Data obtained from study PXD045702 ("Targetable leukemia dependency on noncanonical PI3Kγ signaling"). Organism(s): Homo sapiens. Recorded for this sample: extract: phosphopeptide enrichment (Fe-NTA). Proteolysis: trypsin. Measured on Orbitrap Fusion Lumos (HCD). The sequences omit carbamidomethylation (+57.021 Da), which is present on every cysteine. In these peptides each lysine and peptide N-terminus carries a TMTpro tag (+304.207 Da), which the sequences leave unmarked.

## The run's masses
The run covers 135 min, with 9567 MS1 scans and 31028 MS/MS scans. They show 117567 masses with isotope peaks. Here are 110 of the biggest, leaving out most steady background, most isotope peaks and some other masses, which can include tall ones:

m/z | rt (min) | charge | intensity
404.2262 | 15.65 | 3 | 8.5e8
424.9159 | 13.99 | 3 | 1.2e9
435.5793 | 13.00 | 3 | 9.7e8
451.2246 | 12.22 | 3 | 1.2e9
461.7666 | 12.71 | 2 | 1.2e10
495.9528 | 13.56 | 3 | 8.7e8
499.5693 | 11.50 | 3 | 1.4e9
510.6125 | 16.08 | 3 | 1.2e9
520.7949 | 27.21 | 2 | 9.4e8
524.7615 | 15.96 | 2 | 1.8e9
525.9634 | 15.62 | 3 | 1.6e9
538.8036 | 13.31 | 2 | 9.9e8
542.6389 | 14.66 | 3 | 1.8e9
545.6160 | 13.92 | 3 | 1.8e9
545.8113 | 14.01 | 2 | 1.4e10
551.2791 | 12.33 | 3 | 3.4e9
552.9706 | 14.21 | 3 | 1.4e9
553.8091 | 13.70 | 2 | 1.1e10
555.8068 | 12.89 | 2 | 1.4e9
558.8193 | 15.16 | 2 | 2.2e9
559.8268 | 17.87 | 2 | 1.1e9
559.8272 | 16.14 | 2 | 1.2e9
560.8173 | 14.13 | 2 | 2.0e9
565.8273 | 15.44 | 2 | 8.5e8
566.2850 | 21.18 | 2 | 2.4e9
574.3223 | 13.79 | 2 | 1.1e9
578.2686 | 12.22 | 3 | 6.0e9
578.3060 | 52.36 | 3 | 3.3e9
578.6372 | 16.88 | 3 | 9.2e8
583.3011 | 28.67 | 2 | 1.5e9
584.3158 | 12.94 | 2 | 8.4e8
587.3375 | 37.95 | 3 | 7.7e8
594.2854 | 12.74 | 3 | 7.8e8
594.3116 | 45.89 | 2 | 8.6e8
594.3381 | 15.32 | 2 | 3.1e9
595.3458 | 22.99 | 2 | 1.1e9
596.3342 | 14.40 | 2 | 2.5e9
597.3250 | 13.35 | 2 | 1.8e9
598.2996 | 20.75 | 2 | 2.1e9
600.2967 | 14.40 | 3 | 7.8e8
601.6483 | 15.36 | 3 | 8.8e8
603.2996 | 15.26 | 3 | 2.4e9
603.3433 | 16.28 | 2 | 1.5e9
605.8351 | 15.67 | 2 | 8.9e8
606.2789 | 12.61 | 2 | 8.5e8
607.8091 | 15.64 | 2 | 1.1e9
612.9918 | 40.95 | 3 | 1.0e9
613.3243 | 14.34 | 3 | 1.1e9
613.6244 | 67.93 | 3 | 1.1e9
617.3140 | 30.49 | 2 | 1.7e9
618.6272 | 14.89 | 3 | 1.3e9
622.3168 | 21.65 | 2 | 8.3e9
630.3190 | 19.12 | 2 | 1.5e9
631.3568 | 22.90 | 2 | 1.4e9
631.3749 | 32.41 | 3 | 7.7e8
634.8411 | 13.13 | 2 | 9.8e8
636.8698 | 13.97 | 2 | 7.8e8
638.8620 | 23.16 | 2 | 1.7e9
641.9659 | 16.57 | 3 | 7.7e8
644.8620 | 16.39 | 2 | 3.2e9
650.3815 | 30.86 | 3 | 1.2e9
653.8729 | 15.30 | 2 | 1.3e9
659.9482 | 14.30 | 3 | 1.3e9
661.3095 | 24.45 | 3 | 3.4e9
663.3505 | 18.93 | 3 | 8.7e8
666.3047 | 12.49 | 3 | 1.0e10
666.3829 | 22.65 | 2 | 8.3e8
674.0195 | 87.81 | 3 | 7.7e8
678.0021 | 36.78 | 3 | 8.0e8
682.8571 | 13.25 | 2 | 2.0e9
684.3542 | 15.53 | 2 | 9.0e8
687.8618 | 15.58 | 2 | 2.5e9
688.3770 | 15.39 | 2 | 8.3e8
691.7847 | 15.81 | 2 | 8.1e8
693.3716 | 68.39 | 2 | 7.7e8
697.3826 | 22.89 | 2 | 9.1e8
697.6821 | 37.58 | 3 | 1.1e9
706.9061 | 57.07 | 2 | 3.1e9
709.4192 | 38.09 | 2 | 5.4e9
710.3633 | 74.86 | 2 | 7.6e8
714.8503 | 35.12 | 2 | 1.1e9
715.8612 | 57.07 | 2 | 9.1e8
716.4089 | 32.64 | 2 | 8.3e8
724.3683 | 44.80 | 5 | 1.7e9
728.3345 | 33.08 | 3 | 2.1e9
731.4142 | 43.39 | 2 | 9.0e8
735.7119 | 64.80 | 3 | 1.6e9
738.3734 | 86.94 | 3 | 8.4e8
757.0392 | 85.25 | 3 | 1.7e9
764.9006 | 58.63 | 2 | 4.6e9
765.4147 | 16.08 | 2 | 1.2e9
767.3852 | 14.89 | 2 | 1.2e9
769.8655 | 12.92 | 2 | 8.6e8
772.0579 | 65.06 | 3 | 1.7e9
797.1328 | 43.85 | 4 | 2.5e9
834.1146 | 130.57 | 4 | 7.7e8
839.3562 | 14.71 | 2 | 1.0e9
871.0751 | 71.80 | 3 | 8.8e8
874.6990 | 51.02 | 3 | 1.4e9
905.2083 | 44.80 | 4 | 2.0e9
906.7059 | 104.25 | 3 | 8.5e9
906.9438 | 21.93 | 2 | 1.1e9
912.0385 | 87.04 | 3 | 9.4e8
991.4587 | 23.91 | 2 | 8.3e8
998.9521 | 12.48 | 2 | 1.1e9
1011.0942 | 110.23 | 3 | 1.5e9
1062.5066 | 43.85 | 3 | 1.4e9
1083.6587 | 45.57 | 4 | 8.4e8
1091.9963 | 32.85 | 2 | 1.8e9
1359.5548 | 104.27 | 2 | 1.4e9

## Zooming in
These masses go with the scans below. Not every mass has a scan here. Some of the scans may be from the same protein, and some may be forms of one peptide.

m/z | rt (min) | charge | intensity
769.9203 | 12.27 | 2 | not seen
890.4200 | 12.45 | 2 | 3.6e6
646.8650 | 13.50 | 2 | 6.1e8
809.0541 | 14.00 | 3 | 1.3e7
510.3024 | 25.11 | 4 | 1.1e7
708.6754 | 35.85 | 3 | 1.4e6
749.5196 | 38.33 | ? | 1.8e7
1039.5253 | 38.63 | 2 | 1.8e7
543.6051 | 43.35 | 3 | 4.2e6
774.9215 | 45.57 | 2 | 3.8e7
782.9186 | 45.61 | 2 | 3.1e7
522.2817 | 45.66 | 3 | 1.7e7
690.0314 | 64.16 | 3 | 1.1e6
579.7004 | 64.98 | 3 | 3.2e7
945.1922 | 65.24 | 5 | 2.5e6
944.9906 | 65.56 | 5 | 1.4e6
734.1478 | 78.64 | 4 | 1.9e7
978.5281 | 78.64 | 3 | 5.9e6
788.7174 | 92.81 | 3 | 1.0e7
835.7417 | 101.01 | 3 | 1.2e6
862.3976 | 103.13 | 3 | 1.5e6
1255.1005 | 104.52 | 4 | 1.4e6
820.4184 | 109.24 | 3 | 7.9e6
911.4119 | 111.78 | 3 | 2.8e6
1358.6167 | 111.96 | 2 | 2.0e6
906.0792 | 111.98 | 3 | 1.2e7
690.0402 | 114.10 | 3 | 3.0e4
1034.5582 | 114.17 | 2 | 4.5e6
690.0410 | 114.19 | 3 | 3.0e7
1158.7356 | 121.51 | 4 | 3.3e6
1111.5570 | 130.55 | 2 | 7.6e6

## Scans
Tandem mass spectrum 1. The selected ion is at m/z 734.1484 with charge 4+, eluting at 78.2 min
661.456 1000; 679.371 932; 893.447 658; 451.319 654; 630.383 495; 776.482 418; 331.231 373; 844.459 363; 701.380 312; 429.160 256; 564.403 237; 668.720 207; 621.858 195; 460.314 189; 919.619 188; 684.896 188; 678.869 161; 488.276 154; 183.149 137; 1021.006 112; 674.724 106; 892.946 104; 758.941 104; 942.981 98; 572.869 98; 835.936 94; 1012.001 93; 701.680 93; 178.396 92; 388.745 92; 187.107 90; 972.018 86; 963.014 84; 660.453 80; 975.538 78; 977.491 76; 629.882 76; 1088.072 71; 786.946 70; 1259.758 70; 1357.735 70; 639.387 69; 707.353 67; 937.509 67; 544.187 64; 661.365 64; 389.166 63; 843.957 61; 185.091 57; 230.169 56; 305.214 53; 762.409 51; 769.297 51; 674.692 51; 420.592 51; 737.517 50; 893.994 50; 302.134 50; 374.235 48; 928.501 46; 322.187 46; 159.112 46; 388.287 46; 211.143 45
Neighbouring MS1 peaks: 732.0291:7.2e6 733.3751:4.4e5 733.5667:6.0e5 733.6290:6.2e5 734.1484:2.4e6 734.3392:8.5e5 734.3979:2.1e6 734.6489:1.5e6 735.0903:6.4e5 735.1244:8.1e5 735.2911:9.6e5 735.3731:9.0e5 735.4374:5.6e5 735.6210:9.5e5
Interpretation: KLS(+79.97)PQDPSEDVSSVDPLK
Match probability: 0.99
Annotated peaks: 159.112 is int VS-28, 183.149 is int PL-28, 185.091 is int PS, 187.107 is int VS, 211.143 is int PL, 302.134 is int DVS, 305.214 is tag ion, 331.231 is y3^2, 388.745 is y4^2, 389.166 is int DVSS, 429.160 is int DPSE, 451.319 is y1, 460.314 is b3-98^2, 564.403 is y2, 572.869 is b5-98^2, 621.858 is b5^2, 630.383 is b6-98^2, 661.456 is y3, 679.371 is b6^2, 737.517 is b1, 762.409 is b8-18^2, 776.482 is y4, 786.946 is b9-98^2, 835.936 is b9^2, 844.459 is b10-98^2, 893.447 is b10^2, 893.994 is b11-98^2, 919.619 is b3-98, 937.509 is b12-98^2, 942.981 is b11^2, 977.491 is b12-18^2, 1021.006 is b13-18^2, 1088.072 is b15-98^2, 1259.758 is b6-98, 1357.735 is b6

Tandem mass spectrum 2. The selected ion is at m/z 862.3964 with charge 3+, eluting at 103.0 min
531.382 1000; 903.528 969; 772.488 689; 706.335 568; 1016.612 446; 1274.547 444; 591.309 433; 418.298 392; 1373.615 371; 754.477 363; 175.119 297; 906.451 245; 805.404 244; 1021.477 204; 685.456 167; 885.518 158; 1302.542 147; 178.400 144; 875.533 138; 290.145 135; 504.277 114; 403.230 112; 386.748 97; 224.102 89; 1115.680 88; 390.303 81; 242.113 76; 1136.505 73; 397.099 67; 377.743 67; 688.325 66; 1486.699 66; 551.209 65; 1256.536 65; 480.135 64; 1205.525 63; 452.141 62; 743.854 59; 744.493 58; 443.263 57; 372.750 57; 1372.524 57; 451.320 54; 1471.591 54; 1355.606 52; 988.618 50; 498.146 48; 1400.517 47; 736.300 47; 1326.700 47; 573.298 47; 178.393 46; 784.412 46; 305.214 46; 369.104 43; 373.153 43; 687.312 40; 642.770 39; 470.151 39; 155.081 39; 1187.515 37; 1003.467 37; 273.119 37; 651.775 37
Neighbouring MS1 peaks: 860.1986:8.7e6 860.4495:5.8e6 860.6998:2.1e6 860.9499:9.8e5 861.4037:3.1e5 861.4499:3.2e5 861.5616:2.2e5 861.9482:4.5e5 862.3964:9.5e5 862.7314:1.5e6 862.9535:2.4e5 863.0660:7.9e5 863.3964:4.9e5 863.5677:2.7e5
Interpretation: ILPGSMIVS(+79.97)S(+79.97)DDTVDSTIDR
Match probability: 0.99
Annotated peaks: 155.081 is int PG, 175.119 is y1, 224.102 is int PGS-18, 242.113 is int PGS, 273.119 is y2-17, 290.145 is y2, 305.214 is tag ion, 373.153 is int PGSM, 390.303 is a1, 403.230 is y3, 418.298 is b1, 504.277 is y4, 531.382 is b2, 573.298 is y5-18, 591.309 is y5, 685.456 is b4, 688.325 is y6-18, 706.335 is y6, 736.300 is y13-98^2, 744.493 is a5, 754.477 is b5-18, 772.488 is b5, 805.404 is y7, 875.533 is a6, 885.518 is b6-18, 903.528 is b6, 906.451 is y8, 988.618 is a7, 1003.467 is y9-18, 1016.612 is b7, 1021.477 is y9, 1115.680 is b8, 1136.505 is y10, 1205.525 is y11-98, 1372.524 is y12-98, 1471.591 is y13-98

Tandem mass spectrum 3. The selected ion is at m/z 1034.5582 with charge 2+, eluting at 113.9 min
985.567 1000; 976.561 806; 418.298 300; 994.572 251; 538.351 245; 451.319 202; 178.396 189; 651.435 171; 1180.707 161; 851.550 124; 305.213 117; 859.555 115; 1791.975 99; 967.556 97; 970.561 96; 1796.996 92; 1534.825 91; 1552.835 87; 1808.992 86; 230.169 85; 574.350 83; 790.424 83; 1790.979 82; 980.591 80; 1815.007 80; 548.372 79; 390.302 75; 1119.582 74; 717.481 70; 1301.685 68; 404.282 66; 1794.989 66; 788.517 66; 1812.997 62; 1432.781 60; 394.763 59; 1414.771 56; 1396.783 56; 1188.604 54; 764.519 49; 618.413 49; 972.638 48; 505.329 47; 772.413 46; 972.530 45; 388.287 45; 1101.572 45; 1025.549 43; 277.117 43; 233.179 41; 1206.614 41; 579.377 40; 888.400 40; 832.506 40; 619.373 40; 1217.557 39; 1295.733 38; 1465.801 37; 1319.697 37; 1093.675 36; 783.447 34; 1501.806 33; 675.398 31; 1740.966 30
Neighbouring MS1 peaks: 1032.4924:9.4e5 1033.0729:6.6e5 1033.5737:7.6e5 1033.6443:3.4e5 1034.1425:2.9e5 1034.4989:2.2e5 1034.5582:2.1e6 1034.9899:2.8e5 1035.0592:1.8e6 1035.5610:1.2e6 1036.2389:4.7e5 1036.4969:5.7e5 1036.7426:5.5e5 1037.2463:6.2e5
Interpretation: LSS(+79.97)TDSLESLLSK
Match probability: 0.98
Annotated peaks: 305.213 is tag ion, 390.302 is a1, 418.298 is b1, 451.319 is y1, 505.329 is b2, 538.351 is y2, 574.350 is b3-98, 651.435 is y3, 675.398 is b4-98, 764.519 is y4, 790.424 is b5-98, 851.550 is y5, 888.400 is b5, 980.591 is y6, 985.567 is precursor-98^2, 1025.549 is precursor-18^2, 1093.675 is y7, 1119.582 is b8-98, 1180.707 is y8, 1206.614 is b9-98, 1217.557 is b8, 1295.733 is y9, 1319.697 is b10-98, 1396.783 is y10, 1432.781 is b11-98, 1465.801 is y11-98, 1552.835 is y12-98

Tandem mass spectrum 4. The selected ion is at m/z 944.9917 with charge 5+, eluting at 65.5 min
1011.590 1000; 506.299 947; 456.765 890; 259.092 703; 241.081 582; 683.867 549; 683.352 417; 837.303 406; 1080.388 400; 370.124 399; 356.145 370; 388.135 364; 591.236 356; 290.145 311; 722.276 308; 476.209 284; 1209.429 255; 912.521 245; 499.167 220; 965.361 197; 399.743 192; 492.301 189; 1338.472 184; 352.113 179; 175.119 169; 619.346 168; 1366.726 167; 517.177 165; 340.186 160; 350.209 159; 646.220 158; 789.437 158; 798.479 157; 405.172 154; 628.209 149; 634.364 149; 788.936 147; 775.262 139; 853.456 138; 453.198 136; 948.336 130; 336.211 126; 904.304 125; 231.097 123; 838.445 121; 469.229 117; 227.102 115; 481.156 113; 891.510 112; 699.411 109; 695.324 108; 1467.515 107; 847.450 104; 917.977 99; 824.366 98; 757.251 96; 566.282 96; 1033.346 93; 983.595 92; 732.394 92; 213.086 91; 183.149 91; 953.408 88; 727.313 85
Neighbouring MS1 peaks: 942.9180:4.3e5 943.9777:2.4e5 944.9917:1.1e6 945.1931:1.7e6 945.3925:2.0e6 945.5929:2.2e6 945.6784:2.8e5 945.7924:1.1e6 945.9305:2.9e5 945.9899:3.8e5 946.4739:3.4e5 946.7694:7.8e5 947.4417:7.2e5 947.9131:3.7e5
Interpretation: HSGLVNVPEEPIEEEEEEEEEEEEEEEEDQDMDADDR
Match probability: 0.99
Annotated peaks: 175.119 is y1, 227.102 is int PE, 231.097 is int EE-28, 241.081 is int EE-18, 259.092 is int EE, 290.145 is y2, 340.186 is int EPI, 350.209 is b4^2, 356.145 is int PEE, 370.124 is int EEE-18, 388.135 is int EEE, 399.743 is b5^2, 405.172 is y3, 453.198 is int PEEP, 456.765 is b6^2, 469.229 is int EEPI, 476.209 is y4, 506.299 is b7^2, 517.177 is int EEEE, 566.282 is int PEEPI, 591.236 is y5, 619.346 is b9^2, 683.867 is b10^2, 695.324 is int PEEPIE, 699.411 is b4, 722.276 is y6, 727.313 is int PIEEEE, 732.394 is b11^2, 788.936 is b12^2, 789.437 is b12^2 iso1, 798.479 is b5, 837.303 is y7, 853.456 is b13^2, 912.521 is b6, 917.977 is b14^2, 948.336 is y8-17, 965.361 is y8, 983.595 is a7, 1011.590 is b7, 1080.388 is y9, 1209.429 is y10, 1338.472 is y11, 1366.726 is b10, 1467.515 is y12

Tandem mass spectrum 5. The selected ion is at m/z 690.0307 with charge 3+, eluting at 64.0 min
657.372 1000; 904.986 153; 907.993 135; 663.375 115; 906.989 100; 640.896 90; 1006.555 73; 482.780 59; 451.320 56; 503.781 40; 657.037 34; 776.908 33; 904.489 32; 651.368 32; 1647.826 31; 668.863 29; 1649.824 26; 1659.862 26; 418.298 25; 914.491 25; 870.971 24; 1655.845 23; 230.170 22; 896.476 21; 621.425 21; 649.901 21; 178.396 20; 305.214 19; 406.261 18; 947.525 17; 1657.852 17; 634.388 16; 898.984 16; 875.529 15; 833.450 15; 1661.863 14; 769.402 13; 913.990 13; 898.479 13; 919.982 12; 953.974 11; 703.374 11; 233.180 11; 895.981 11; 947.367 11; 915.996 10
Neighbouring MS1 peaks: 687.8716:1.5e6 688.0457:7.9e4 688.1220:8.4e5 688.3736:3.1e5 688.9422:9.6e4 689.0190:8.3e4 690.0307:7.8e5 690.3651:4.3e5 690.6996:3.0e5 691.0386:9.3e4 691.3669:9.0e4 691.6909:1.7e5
Interpretation: LFS(+79.97)SSRPPTEMK
Match probability: 0.85
Annotated peaks: 305.214 is tag ion, 418.298 is b1, 451.320 is y1, 482.780 is b6-98^2, 503.781 is y6^2, 634.388 is b3-98, 657.372 is precursor-98^3, 668.863 is y9^2, 703.374 is y10-98^2, 776.908 is y11-98^2, 1006.555 is y6

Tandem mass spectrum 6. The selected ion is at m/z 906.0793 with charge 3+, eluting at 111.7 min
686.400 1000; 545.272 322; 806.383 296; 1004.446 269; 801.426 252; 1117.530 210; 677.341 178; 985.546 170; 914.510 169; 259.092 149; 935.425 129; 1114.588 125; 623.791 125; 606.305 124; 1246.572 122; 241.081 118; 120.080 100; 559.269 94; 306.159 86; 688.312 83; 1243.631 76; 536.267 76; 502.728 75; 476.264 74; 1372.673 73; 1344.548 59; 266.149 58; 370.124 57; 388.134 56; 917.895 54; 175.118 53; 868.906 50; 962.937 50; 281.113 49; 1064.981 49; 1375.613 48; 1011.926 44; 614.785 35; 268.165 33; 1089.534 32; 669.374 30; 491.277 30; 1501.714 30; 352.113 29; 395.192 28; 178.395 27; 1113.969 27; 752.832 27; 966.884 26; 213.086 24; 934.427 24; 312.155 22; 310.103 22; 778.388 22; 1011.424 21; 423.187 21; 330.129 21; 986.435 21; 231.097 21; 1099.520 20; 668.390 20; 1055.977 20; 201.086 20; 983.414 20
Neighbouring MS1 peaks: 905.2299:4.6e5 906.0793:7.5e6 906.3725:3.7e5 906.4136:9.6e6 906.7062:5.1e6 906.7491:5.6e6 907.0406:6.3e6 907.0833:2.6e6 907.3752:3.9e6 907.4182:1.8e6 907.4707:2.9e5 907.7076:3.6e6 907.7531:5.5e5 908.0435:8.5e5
Interpretation: GEDAEES(+79.97)LEEEEALDPLGIMR
Match probability: 0.99
Annotated peaks: 175.118 is y1, 201.086 is int AE, 213.086 is int DP, 231.097 is int EE-28, 241.081 is int EE-18, 259.092 is int EE, 268.165 is int PLG, 306.159 is y2, 330.129 is int AEE, 370.124 is int EEE-18, 388.134 is int EEE, 476.264 is y4, 491.277 is b2, 606.305 is b3, 669.374 is y6-17, 677.341 is b4, 686.400 is y6, 778.388 is a5, 801.426 is y7, 806.383 is b5, 914.510 is y8, 935.425 is b6, 985.546 is y9, 1004.446 is b7-98, 1011.926 is y17-17^2, 1114.588 is y10, 1117.530 is b8-98, 1243.631 is y11, 1246.572 is b9-98, 1344.548 is b9, 1372.673 is y12, 1375.613 is b10-98, 1501.714 is y13

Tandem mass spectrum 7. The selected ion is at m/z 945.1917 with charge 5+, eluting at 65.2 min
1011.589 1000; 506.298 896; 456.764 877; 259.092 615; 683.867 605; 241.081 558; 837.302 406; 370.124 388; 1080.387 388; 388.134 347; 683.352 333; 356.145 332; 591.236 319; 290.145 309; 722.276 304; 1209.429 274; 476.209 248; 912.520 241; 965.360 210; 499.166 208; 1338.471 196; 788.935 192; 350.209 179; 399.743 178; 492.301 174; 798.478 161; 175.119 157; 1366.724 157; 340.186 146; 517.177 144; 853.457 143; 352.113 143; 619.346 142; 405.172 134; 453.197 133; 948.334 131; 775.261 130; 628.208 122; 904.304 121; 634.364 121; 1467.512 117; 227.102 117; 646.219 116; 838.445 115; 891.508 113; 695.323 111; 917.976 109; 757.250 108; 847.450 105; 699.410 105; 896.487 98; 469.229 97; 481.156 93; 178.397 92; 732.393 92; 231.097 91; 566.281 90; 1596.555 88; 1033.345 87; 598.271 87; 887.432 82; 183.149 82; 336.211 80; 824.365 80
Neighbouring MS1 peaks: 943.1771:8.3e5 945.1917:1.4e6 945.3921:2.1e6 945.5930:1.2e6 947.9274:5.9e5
Interpretation: HSGLVNVPEEPIEEEEEEEEEEEEEEEEDQDMDADDR isolated at M+1
Match probability: 0.99
Annotated peaks: 175.119 is y1, 227.102 is int PE, 231.097 is int EE-28, 241.081 is int EE-18, 259.092 is int EE, 290.145 is y2, 340.186 is int EPI, 350.209 is b4^2, 356.145 is int PEE, 370.124 is int EEE-18, 388.134 is int EEE, 399.743 is b5^2, 405.172 is y3, 453.197 is int PEEP, 456.764 is b6^2, 469.229 is int EEPI, 476.209 is y4, 506.298 is b7^2, 517.177 is int EEEE, 566.281 is int PEEPI, 591.236 is y5, 598.271 is int PIEEE, 619.346 is b9^2, 683.867 is b10^2, 695.323 is int PEEPIE, 699.410 is b4, 722.276 is y6, 732.393 is b11^2, 788.935 is b12^2, 798.478 is b5, 837.302 is y7, 853.457 is b13^2, 912.520 is b6, 917.976 is b14^2, 948.334 is y8-17, 965.360 is y8, 1011.589 is b7, 1080.387 is y9, 1209.429 is y10, 1338.471 is y11, 1366.724 is b10, 1467.512 is y12, 1596.555 is y13

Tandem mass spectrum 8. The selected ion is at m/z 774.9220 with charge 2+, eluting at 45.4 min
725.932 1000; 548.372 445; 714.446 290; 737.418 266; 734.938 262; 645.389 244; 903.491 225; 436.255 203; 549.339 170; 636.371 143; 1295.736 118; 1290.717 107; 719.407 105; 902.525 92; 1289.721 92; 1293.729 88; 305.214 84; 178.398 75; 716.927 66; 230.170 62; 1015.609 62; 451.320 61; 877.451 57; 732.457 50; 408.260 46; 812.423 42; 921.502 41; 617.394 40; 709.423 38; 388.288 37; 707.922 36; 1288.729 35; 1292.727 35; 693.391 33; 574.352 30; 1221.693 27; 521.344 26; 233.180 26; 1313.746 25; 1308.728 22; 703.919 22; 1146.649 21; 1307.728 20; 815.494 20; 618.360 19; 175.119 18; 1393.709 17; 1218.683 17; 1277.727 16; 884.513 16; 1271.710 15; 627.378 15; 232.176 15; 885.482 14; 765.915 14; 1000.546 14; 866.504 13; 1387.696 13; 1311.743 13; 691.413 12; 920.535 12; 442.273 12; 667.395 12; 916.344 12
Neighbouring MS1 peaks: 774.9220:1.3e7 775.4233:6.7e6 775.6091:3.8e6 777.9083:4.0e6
Interpretation: MISTPS(+79.97)PK
Match probability: 0.99
Annotated peaks: 305.214 is tag ion, 408.260 is a1, 436.255 is b1, 451.320 is y1, 521.344 is a2, 548.372 is y2, 549.339 is b2, 617.394 is y3-98, 618.360 is b3-18, 636.371 is b3, 709.423 is a4, 714.446 is y4-98, 719.407 is b4-18, 725.932 is precursor-98^2, 737.418 is b4, 765.915 is precursor-18^2, 812.423 is y4, 815.494 is y5-98, 902.525 is y6-98, 903.491 is b6-98, 1000.546 is b7-98, 1015.609 is y7-98

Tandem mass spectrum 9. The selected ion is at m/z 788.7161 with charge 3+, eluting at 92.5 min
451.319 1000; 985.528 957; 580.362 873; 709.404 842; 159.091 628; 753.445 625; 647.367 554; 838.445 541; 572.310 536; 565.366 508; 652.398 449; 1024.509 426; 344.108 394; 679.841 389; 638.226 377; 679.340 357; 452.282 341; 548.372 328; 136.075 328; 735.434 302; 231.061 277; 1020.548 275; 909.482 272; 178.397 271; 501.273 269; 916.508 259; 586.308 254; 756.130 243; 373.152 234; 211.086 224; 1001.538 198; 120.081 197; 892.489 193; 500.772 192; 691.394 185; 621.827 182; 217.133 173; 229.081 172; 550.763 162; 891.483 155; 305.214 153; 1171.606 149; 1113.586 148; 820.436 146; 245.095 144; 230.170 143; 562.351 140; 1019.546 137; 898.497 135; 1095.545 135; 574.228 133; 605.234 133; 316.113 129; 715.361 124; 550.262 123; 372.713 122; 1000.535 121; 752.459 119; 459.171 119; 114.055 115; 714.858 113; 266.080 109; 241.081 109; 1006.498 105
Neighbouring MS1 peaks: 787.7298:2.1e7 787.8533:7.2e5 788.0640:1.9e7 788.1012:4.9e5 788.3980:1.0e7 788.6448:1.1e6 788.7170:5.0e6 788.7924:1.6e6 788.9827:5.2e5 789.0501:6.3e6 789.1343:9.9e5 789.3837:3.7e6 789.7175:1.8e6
Interpretation: FISTYS(+79.97)WADAEEEK
Match probability: 0.99
Annotated peaks: 120.081 is imm. F, 136.075 is imm. Y, 159.091 is imm. W, 305.214 is tag ion, 316.113 is int DAE, 373.152 is int WAD, 451.319 is y1, 452.282 is b1, 459.171 is int AEEE, 562.351 is y2-18, 565.366 is b2, 580.362 is y2, 652.398 is b3, 691.394 is y3-18, 709.404 is y3, 735.434 is b4-18, 753.445 is b4, 820.436 is y4-18, 838.445 is y4, 898.497 is b5-18, 909.482 is y5, 916.508 is b5, 985.528 is b6-98, 1006.498 is y6-18, 1024.509 is y6, 1095.545 is y7, 1171.606 is b7-98

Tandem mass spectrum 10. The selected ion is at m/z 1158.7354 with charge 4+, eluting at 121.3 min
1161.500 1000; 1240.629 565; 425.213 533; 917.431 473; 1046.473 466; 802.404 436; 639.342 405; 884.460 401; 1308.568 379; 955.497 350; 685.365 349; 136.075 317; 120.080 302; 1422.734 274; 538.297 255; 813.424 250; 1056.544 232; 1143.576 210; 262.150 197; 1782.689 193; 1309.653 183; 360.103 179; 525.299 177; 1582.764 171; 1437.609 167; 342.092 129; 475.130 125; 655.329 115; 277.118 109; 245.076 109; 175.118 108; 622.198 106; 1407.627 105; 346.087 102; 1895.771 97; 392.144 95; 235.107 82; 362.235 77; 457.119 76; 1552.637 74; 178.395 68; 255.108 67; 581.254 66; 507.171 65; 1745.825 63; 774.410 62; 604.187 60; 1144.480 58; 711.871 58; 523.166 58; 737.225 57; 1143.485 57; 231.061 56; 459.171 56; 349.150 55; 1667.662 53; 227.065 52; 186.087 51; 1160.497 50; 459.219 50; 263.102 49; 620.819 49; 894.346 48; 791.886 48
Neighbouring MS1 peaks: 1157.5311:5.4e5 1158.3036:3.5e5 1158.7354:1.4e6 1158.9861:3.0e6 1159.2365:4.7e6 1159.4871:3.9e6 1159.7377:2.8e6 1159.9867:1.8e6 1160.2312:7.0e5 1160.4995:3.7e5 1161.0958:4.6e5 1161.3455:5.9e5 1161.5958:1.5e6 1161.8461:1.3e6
Interpretation: GYNYDEDFEDDDLYGQSVEDDYCIS(+79.97)PSTAAQFIYSR
Match probability: 0.99
Annotated peaks: 120.080 is imm. F, 136.075 is imm. Y, 175.118 is y1, 186.087 is int GQ, 227.065 is int DE-18, 231.061 is int DD, 235.107 is int DF-28, 245.076 is int DE, 262.150 is y2, 263.102 is int DF, 277.118 is int FE, 342.092 is int DED-18, 346.087 is int DDD, 349.150 is int YGQ, 360.103 is int DED, 362.235 is b1, 392.144 is int EDF, 425.213 is y3, 459.171 is int DDDL, 475.130 is int EDDD, 507.171 is int DEDF, 523.166 is int YDED, 525.299 is b2, 538.297 is y4, 620.819 is y11^2, 639.342 is b3, 655.329 is y12-98^2, 685.365 is y5, 711.871 is y13-98^2, 774.410 is a4, 791.886 is y14-98^2, 802.404 is b4, 813.424 is y6, 884.460 is y7, 917.431 is b5, 955.497 is y8, 1046.473 is b6, 1056.544 is y9, 1143.485 is b7-18, 1143.576 is y10, 1144.480 is b7-17, 1161.500 is b7, 1240.629 is y11, 1308.568 is b8, 1309.653 is y12-98, 1407.627 is y12, 1422.734 is y13-98, 1437.609 is b9, 1552.637 is b10, 1582.764 is y14-98, 1667.662 is b11, 1745.825 is y15-98, 1782.689 is b12, 1895.771 is b13

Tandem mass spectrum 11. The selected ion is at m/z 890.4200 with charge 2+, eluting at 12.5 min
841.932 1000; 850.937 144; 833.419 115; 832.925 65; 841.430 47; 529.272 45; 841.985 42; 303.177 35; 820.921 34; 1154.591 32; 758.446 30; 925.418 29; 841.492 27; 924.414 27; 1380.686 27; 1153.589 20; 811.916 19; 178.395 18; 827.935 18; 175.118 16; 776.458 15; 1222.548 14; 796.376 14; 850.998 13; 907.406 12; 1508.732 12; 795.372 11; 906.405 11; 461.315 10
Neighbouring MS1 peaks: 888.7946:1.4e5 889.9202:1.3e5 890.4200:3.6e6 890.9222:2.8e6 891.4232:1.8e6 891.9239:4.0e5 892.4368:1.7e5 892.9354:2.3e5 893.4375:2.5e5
Interpretation: RLS(+79.97)DEHEPEQR
Match probability: 0.90
Annotated peaks: 175.118 is y1, 303.177 is y2, 461.315 is b1, 529.272 is y4, 758.446 is b4-98, 795.372 is y6, 841.430 is precursor-98^2, 906.405 is y7-18, 907.406 is y7-18 iso1, 924.414 is y7, 925.418 is y7 iso1, 1153.589 is b7-98

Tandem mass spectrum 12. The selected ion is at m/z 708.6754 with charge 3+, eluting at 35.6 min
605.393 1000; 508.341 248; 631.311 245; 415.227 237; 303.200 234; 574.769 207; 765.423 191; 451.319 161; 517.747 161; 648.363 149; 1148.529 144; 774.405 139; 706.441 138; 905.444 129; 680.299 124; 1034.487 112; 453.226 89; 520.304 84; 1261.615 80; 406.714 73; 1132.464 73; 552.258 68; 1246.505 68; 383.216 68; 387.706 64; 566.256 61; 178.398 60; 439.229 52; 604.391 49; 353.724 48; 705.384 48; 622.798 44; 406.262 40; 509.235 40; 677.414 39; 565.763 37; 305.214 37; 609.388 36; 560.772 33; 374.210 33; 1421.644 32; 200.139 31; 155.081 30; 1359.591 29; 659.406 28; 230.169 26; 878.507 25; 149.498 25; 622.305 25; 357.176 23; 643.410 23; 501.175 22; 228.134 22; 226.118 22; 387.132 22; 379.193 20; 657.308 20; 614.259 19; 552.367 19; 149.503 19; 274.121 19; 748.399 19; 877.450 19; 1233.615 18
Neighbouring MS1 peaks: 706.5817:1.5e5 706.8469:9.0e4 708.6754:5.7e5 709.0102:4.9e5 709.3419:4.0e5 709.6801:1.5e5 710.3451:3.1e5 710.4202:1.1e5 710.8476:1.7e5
Interpretation: TNQGS(+79.97)MENLCPGK
Match probability: 0.99
Annotated peaks: 155.081 is int PG, 200.139 is int NL-28, 228.134 is int NL, 274.121 is int LC, 303.200 is y3^2, 305.214 is tag ion, 357.176 is int ENL, 383.216 is y4^2, 406.262 is b1, 451.319 is y1, 508.341 is y2, 520.304 is b2, 605.393 is y3, 648.363 is b3, 705.384 is b4, 748.399 is y4-17, 765.423 is y4, 774.405 is b5-98, 878.507 is y5, 905.444 is b6-98, 1034.487 is b7-98, 1132.464 is b7, 1148.529 is b8-98, 1246.505 is b8, 1261.615 is b9-98, 1359.591 is b9, 1421.644 is b10-98

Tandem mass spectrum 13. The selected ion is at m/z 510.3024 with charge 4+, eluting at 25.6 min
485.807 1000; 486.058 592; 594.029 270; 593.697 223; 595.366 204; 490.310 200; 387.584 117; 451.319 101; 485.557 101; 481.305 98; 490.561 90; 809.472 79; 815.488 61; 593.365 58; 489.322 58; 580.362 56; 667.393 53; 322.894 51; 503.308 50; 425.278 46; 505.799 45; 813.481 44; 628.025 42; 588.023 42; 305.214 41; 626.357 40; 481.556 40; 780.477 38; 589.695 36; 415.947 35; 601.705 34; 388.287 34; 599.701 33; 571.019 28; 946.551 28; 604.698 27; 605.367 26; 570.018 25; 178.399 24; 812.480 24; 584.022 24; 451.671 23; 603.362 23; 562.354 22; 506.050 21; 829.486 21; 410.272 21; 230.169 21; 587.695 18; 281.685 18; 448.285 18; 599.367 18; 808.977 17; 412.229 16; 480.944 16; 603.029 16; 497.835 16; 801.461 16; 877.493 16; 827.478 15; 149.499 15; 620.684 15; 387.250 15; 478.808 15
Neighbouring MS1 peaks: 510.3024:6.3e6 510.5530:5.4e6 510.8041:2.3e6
Interpretation: TRKPS(+79.97)LSEK
Match probability: 0.95
Annotated peaks: 281.685 is b2^2, 305.214 is tag ion, 451.319 is y1, 485.807 is precursor-98^4, 486.058 is precursor-98^4 iso1, 489.322 is b3-17^2, 497.835 is b3^2, 505.799 is precursor-18^4, 506.050 is precursor-17^4, 562.354 is y2-18, 580.362 is y2, 667.393 is y3, 780.477 is y4, 946.551 is y6-98

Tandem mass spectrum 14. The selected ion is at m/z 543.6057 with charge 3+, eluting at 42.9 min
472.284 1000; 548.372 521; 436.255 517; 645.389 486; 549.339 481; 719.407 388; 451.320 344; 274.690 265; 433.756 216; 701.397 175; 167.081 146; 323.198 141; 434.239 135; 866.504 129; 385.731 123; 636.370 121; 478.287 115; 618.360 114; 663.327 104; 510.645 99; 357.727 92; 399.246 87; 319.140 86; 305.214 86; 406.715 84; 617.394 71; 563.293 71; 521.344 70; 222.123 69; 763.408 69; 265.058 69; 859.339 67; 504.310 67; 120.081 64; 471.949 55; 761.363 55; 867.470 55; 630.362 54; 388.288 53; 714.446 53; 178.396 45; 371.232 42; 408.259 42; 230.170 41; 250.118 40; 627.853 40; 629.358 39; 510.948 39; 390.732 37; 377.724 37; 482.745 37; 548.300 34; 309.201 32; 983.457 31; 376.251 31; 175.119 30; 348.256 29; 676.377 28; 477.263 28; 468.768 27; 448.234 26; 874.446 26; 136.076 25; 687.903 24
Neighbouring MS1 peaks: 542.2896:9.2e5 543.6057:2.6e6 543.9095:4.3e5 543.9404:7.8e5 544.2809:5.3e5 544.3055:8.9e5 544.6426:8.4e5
Against scan 8, the neutral mass is about 79.97 Da heavier. Recurring here: scan 8's b1, b2, b3, y1 and y2.
Interpretation: MIST(+79.97)PS(+79.97)PK
Match probability: 0.99
Annotated peaks: 265.058 is int PS(+79.97), 274.690 is y2^2, 305.214 is tag ion, 309.201 is y3-98^2, 357.727 is y4-98^2, 406.715 is y4^2, 408.259 is a1, 436.255 is b1, 448.234 is y5-98^2, 451.320 is y1, 510.948 is precursor-98^3, 521.344 is a2, 548.372 is y2, 549.339 is b2, 617.394 is y3-98, 618.360 is b3-18, 636.370 is b3, 714.446 is y4-98, 719.407 is b4-98, 983.457 is b6-98

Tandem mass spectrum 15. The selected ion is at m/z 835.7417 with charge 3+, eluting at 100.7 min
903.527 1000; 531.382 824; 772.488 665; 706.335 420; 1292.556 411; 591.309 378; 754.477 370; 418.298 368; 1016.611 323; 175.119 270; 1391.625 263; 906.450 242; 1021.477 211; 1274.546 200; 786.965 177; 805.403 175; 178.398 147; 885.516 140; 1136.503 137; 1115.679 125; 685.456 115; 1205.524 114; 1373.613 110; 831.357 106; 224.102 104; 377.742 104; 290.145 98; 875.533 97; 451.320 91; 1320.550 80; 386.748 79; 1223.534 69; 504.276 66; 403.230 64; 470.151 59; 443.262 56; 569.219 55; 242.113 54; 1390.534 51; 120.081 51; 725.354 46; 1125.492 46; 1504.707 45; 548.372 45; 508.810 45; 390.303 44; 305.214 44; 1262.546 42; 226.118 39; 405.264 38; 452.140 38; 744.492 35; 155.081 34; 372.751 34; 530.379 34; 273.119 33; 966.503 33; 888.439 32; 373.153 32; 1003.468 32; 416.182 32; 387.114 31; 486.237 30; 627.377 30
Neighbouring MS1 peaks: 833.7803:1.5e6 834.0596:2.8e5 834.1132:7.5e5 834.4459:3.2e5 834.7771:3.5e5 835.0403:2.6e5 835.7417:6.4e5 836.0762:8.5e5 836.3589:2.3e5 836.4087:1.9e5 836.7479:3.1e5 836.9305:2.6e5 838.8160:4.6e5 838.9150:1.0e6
Compared with scan 2, this peptide measures about 79.96 Da lighter. The peaks in common include scan 2's y3, y4, y5, y6, y7, y8, y9 and y10.
Interpretation: ILPGSMIVS(+79.97)SDDTVDSTIDR
Match probability: 0.55
Also possible: ILPGSMIVSS(+79.97)DDTVDSTIDR, probability 0.45
The site of the modification is ambiguous.
Annotated peaks, assuming the first: 155.081 is int PG, 175.119 is y1, 224.102 is int PGS-18, 242.113 is int PGS, 273.119 is y2-17, 290.145 is y2, 305.214 is tag ion, 373.153 is int PGSM, 390.303 is a1, 403.230 is y3, 418.298 is b1, 486.237 is int PGSMI, 504.276 is y4, 531.382 is b2, 591.309 is y5, 685.456 is b4, 706.335 is y6, 744.492 is a5, 754.477 is b5-18, 772.488 is b5, 805.403 is y7, 875.533 is a6, 885.516 is b6-18, 888.439 is y8-18, 903.527 is b6, 906.450 is y8, 1003.468 is y9-18, 1016.611 is b7, 1021.477 is y9, 1115.679 is b8, 1136.503 is y10, 1205.524 is y11-18, 1223.534 is y11, 1292.556 is y12-98, 1390.534 is y12, 1391.625 is y13-98, 1504.707 is y14-98

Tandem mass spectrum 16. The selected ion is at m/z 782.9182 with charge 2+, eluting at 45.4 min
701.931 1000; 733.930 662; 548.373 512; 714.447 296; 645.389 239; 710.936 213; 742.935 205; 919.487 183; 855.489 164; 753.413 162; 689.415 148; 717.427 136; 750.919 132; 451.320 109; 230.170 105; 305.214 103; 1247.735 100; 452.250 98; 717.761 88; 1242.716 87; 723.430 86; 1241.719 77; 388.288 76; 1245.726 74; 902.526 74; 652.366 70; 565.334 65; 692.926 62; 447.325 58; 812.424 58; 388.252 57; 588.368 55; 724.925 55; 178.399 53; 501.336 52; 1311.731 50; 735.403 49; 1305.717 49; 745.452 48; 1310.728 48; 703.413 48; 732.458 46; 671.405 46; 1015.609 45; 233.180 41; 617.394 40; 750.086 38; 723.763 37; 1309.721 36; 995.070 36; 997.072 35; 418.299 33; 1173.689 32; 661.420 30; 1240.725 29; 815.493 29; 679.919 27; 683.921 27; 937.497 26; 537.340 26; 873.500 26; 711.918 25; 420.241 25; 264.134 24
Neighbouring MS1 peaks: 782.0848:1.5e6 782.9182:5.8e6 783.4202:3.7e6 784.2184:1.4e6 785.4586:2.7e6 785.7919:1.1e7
Against scan 8, the neutral mass is about 15.99 Da heavier. Recurring here: that scan's y1, y2 and y4. Shifted by that mass: that scan's b1 to 452.250, b2 to 565.334, b3 to 652.366, b4 to 753.413.
Interpretation: M(+15.99)ISTPS(+79.97)PK
Match probability: 0.99
Annotated peaks: 305.214 is tag ion, 451.320 is y1, 452.250 is b1, 501.336 is b2-64, 537.340 is a2, 548.373 is y2, 565.334 is b2, 588.368 is b3-64, 617.394 is y3-98, 652.366 is b3, 689.415 is b4-64, 714.447 is y4-98, 733.930 is precursor-98^2, 735.403 is b4-18, 750.919 is precursor-64^2, 753.413 is b4, 812.424 is y4, 815.493 is y5-98, 902.526 is y6-98, 919.487 is b6-98, 1015.609 is y7-98

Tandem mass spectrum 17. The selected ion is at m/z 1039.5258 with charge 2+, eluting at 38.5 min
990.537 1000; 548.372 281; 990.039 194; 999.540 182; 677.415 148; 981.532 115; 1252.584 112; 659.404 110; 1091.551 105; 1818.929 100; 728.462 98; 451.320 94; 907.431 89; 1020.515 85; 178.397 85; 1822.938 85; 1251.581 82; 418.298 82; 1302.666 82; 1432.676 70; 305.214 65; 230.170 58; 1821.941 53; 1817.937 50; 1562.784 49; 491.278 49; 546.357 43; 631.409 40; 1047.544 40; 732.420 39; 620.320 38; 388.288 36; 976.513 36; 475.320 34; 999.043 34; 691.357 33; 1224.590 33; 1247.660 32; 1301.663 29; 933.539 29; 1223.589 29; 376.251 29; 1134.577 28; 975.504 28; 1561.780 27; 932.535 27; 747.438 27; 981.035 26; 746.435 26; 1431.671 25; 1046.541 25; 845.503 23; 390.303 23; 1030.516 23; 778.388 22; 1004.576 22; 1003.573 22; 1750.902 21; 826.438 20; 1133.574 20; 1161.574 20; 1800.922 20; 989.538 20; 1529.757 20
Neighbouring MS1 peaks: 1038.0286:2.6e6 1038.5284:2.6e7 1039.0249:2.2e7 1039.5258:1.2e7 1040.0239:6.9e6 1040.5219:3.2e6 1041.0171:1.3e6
Interpretation: unidentified

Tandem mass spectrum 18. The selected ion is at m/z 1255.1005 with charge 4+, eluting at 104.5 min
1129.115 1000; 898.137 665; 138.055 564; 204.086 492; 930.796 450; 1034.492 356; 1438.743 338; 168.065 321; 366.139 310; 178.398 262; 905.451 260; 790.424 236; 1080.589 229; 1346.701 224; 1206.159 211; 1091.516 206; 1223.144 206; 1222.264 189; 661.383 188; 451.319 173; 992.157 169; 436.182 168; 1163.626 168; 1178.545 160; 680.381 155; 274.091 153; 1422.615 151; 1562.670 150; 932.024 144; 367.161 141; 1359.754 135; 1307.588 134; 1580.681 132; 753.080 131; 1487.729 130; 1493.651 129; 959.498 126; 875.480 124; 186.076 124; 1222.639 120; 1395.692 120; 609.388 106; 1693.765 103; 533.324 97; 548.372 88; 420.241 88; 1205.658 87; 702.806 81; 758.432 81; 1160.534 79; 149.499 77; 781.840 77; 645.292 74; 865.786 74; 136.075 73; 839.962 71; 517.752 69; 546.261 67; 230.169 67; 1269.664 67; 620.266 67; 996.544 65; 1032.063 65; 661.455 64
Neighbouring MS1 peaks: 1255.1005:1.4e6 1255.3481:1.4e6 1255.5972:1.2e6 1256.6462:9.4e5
Interpretation: no peptide assigned

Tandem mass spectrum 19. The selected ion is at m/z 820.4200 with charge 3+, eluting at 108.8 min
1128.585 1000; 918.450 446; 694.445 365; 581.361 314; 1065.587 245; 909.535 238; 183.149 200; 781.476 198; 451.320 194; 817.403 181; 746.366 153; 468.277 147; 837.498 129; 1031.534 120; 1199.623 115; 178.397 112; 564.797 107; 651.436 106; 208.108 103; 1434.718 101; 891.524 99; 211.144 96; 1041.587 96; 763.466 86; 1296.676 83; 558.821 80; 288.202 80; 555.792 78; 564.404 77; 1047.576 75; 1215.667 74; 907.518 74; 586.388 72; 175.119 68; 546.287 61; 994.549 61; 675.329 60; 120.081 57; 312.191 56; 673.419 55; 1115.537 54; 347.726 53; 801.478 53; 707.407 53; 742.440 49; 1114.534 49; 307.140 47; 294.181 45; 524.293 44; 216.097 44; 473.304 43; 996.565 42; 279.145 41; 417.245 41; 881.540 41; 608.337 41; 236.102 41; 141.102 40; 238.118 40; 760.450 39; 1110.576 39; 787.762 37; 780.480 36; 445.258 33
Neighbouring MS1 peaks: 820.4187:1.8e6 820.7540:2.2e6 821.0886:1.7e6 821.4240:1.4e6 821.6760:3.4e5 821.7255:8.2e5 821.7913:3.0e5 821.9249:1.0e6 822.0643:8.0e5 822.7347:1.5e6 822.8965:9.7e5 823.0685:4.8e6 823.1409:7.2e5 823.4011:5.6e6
Interpretation: YLLSQSS(+79.97)PAPLTAAEEELR
Match probability: 0.98
Annotated peaks: 175.119 is y1, 183.149 is int PL-28, 211.144 is int PL, 216.097 is int SQ, 288.202 is y2, 294.181 is int PLT-18, 312.191 is int PLT, 417.245 is y3, 468.277 is b1, 546.287 is y4, 555.792 is y10-18^2, 564.797 is y10^2, 581.361 is b2, 675.329 is y5, 694.445 is b3, 746.366 is y6, 763.466 is b4-18, 781.476 is b4, 787.762 is precursor-98^3, 817.403 is y7, 881.540 is a5, 891.524 is b5-18, 909.535 is b5, 918.450 is y8, 996.565 is b6, 1031.534 is y9, 1065.587 is b7-98, 1110.576 is y10-18, 1128.585 is y10, 1199.623 is y11, 1296.676 is y12

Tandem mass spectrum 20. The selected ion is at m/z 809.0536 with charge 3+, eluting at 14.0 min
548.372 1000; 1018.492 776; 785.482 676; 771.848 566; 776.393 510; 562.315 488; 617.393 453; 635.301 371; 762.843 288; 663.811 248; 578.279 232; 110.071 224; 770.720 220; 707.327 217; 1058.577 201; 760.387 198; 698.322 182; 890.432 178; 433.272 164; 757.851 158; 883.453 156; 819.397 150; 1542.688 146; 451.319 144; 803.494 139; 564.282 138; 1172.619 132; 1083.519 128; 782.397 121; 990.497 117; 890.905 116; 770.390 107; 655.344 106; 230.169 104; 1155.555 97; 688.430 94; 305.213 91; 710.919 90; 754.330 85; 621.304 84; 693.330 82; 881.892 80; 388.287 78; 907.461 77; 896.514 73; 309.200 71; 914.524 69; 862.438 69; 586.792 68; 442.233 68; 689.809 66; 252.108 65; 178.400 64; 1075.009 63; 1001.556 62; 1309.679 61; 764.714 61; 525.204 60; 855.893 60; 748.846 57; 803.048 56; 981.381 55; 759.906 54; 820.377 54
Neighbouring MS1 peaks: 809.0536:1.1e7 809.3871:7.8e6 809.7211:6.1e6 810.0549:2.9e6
Interpretation: QEPCAQHNGSEPAS(+79.97)PK
Match probability: 0.99
Annotated peaks: 110.071 is imm. H, 252.108 is int HN, 305.213 is tag ion, 309.200 is y3-98^2, 433.272 is b1, 442.233 is y5^2, 451.319 is y1, 548.372 is y2, 562.315 is b2, 578.279 is b7^2, 617.393 is y3-98, 635.301 is b8^2, 655.344 is y10-98^2, 663.811 is b9^2, 688.430 is y4-98, 698.322 is b10-18^2, 707.327 is b10^2, 762.843 is b11-18^2, 771.848 is b11^2, 776.393 is precursor-98^3, 785.482 is y5-98, 803.048 is precursor-18^3, 819.397 is b4, 820.377 is b12^2, 855.893 is b13^2, 862.438 is a5, 883.453 is y5, 890.432 is b5, 914.524 is y6-98, 990.497 is a6, 1001.556 is y7-98, 1018.492 is b6, 1058.577 is y8-98, 1155.555 is b7, 1172.619 is y9-98, 1309.679 is y10-98, 1542.688 is b11

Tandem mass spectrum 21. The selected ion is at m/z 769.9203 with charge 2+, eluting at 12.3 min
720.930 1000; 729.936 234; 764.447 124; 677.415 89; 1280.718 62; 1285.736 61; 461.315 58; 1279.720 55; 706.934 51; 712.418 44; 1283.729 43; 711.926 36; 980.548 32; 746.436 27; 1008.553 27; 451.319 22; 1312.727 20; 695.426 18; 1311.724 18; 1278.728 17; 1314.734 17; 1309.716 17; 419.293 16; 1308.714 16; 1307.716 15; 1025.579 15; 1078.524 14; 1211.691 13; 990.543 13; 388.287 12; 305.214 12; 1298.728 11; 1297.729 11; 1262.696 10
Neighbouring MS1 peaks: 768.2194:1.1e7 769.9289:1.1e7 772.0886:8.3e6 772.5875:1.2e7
Interpretation: RPHS(+79.97)PEK
Match probability: 0.99
Annotated peaks: 305.214 is tag ion, 451.319 is y1, 461.315 is b1, 677.415 is y3, 695.426 is b3, 720.930 is precursor-98^2, 746.436 is y4-98, 764.447 is b4-98, 980.548 is y6-98, 990.543 is b6-98, 1078.524 is y6

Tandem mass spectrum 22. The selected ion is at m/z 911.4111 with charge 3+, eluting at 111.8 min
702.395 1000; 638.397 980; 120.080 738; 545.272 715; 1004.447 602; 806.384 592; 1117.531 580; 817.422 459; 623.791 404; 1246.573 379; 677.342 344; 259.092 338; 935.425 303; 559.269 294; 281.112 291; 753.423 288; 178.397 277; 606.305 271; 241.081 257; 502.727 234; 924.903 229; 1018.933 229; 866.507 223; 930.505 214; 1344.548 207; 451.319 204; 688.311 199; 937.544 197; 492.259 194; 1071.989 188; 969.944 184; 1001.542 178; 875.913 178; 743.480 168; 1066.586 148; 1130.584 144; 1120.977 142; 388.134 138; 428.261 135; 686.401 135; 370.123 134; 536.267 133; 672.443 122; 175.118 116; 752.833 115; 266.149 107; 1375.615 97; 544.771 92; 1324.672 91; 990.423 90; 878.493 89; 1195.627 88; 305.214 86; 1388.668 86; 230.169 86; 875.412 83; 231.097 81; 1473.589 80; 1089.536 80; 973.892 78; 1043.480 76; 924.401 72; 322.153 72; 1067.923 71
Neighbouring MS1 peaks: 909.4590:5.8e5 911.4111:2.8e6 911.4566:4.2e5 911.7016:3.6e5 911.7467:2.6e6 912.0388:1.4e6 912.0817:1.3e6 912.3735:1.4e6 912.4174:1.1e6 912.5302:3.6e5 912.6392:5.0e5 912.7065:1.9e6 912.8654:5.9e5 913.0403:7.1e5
Against scan 6, the neutral mass is about 16.00 Da heavier. Recurring here: that scan's b3, b4, b5, b6, b9 and y1. Shifted by that mass: that scan's y2 to 322.153, y4 to 492.259, y6 to 702.395, y7 to 817.422, y8 to 930.505.
Interpretation: GEDAEES(+79.97)LEEEEALDPLGIM(+15.99)R
Match probability: 0.99
Annotated peaks: 175.118 is y1, 305.214 is tag ion, 322.153 is y2, 370.123 is int EEE-18, 388.134 is int EEE, 428.261 is y4-64, 492.259 is y4, 606.305 is b3, 638.397 is y6-64, 677.342 is b4, 702.395 is y6, 753.423 is y7-64, 806.384 is b5, 817.422 is y7, 866.507 is y8-64, 930.505 is y8, 935.425 is b6, 937.544 is y9-64, 1001.542 is y9, 1004.447 is b7-98, 1066.586 is y10-64, 1117.531 is b8-98, 1130.584 is y10, 1195.627 is y11-64, 1246.573 is b9-98, 1324.672 is y12-64, 1344.548 is b9, 1375.615 is b10-98, 1388.668 is y12, 1473.589 is b10

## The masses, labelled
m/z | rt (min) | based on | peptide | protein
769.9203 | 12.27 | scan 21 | RPHS(+79.97)PEK | NCBP3
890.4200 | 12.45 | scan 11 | RLS(+79.97)DEHEPEQR | DBR1
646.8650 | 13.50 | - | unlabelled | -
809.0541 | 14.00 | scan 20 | QEPCAQHNGSEPAS(+79.97)PK | SIRT6
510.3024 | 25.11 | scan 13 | TRKPS(+79.97)LSEK | IRAG2
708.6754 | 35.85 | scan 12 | TNQGS(+79.97)MENLCPGK | PPIP5K1
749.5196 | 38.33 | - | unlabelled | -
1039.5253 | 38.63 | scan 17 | unlabelled | -
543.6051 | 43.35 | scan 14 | MIST(+79.97)PS(+79.97)PK | NCBP3
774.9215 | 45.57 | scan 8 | MISTPS(+79.97)PK | NCBP3
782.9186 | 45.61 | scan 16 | M(+15.99)ISTPS(+79.97)PK | NCBP3
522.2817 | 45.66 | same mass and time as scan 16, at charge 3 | M(+15.99)ISTPS(+79.97)PK | NCBP3
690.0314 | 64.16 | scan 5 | LFS(+79.97)SSRPPTEMK | PPIP5K1
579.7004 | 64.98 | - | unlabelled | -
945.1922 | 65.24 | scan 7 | HSGLVNVPEEPIEEEEEEEEEEEEEEEEDQDMDADDR isolated at M+1 | NCBP3
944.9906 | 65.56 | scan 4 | HSGLVNVPEEPIEEEEEEEEEEEEEEEEDQDMDADDR | NCBP3
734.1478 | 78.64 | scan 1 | KLS(+79.97)PQDPSEDVSSVDPLK | HS1BP3
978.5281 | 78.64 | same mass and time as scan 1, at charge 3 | KLS(+79.97)PQDPSEDVSSVDPLK | HS1BP3
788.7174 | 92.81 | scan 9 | FISTYS(+79.97)WADAEEEK | IRAG2
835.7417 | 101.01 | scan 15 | ILPGSMIVS(+79.97)SDDTVDSTIDR (site uncertain) | DBR1
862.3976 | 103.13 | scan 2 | ILPGSMIVS(+79.97)S(+79.97)DDTVDSTIDR | DBR1
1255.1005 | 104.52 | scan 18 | unlabelled | -
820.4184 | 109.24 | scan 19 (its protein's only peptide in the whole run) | YLLSQSS(+79.97)PAPLTAAEEELR | TWF1 (rests on one peptide)
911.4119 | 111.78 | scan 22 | GEDAEES(+79.97)LEEEEALDPLGIM(+15.99)R | HS1BP3
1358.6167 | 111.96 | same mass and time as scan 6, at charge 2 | GEDAEES(+79.97)LEEEEALDPLGIMR | HS1BP3
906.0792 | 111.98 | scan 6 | GEDAEES(+79.97)LEEEEALDPLGIMR | HS1BP3
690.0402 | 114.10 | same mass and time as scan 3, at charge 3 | LSS(+79.97)TDSLESLLSK | HBS1L
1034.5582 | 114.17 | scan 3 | LSS(+79.97)TDSLESLLSK | HBS1L
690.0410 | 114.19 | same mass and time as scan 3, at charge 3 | LSS(+79.97)TDSLESLLSK | HBS1L
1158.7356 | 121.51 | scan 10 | GYNYDEDFEDDDLYGQSVEDDYCIS(+79.97)PSTAAQFIYSR | HBS1L (or a close relative)
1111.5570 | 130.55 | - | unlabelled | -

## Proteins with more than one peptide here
- Scans 1, 6 and 22: 2 peptides of HCLS1-binding protein 3 (HS1BP3, Q53T59). These scans cover residues 188-208 and 247-264 of its 392 residues.
- Scans 2, 11 and 15: 2 peptides of Lariat debranching enzyme (DBR1, Q9UK59). These scans cover residues 470-489 and 512-522 of its 544 residues.
- Scans 3 and 10: 2 peptides of Isoform 2 of HBS1-like protein (HBS1L, Q9Y450-2). These scans cover residues 9-44 and 244-256 of its 632 residues. 1 of the peptides could also come from a close relative.
- Scans 4, 7, 8, 14, 16 and 21: 3 peptides of Nuclear cap-binding protein subunit 3 (NCBP3, Q53F19). These scans cover residues 332-368, 410-417 and 497-503 of its 620 residues.
- Scans 5 and 12: 2 peptides of Inositol hexakisphosphate and diphosphoinositol-pentakisphosphate kinase 1 (PPIP5K1, Q6PFW1). These scans cover residues 940-952 and 1004-1015 of its 1433 residues.
- Scans 9 and 13: 2 peptides of Inositol 1,4,5-triphosphate receptor associated 2 (IRAG2, Q12912). These scans cover residues 422-435 and 455-463 of its 555 residues.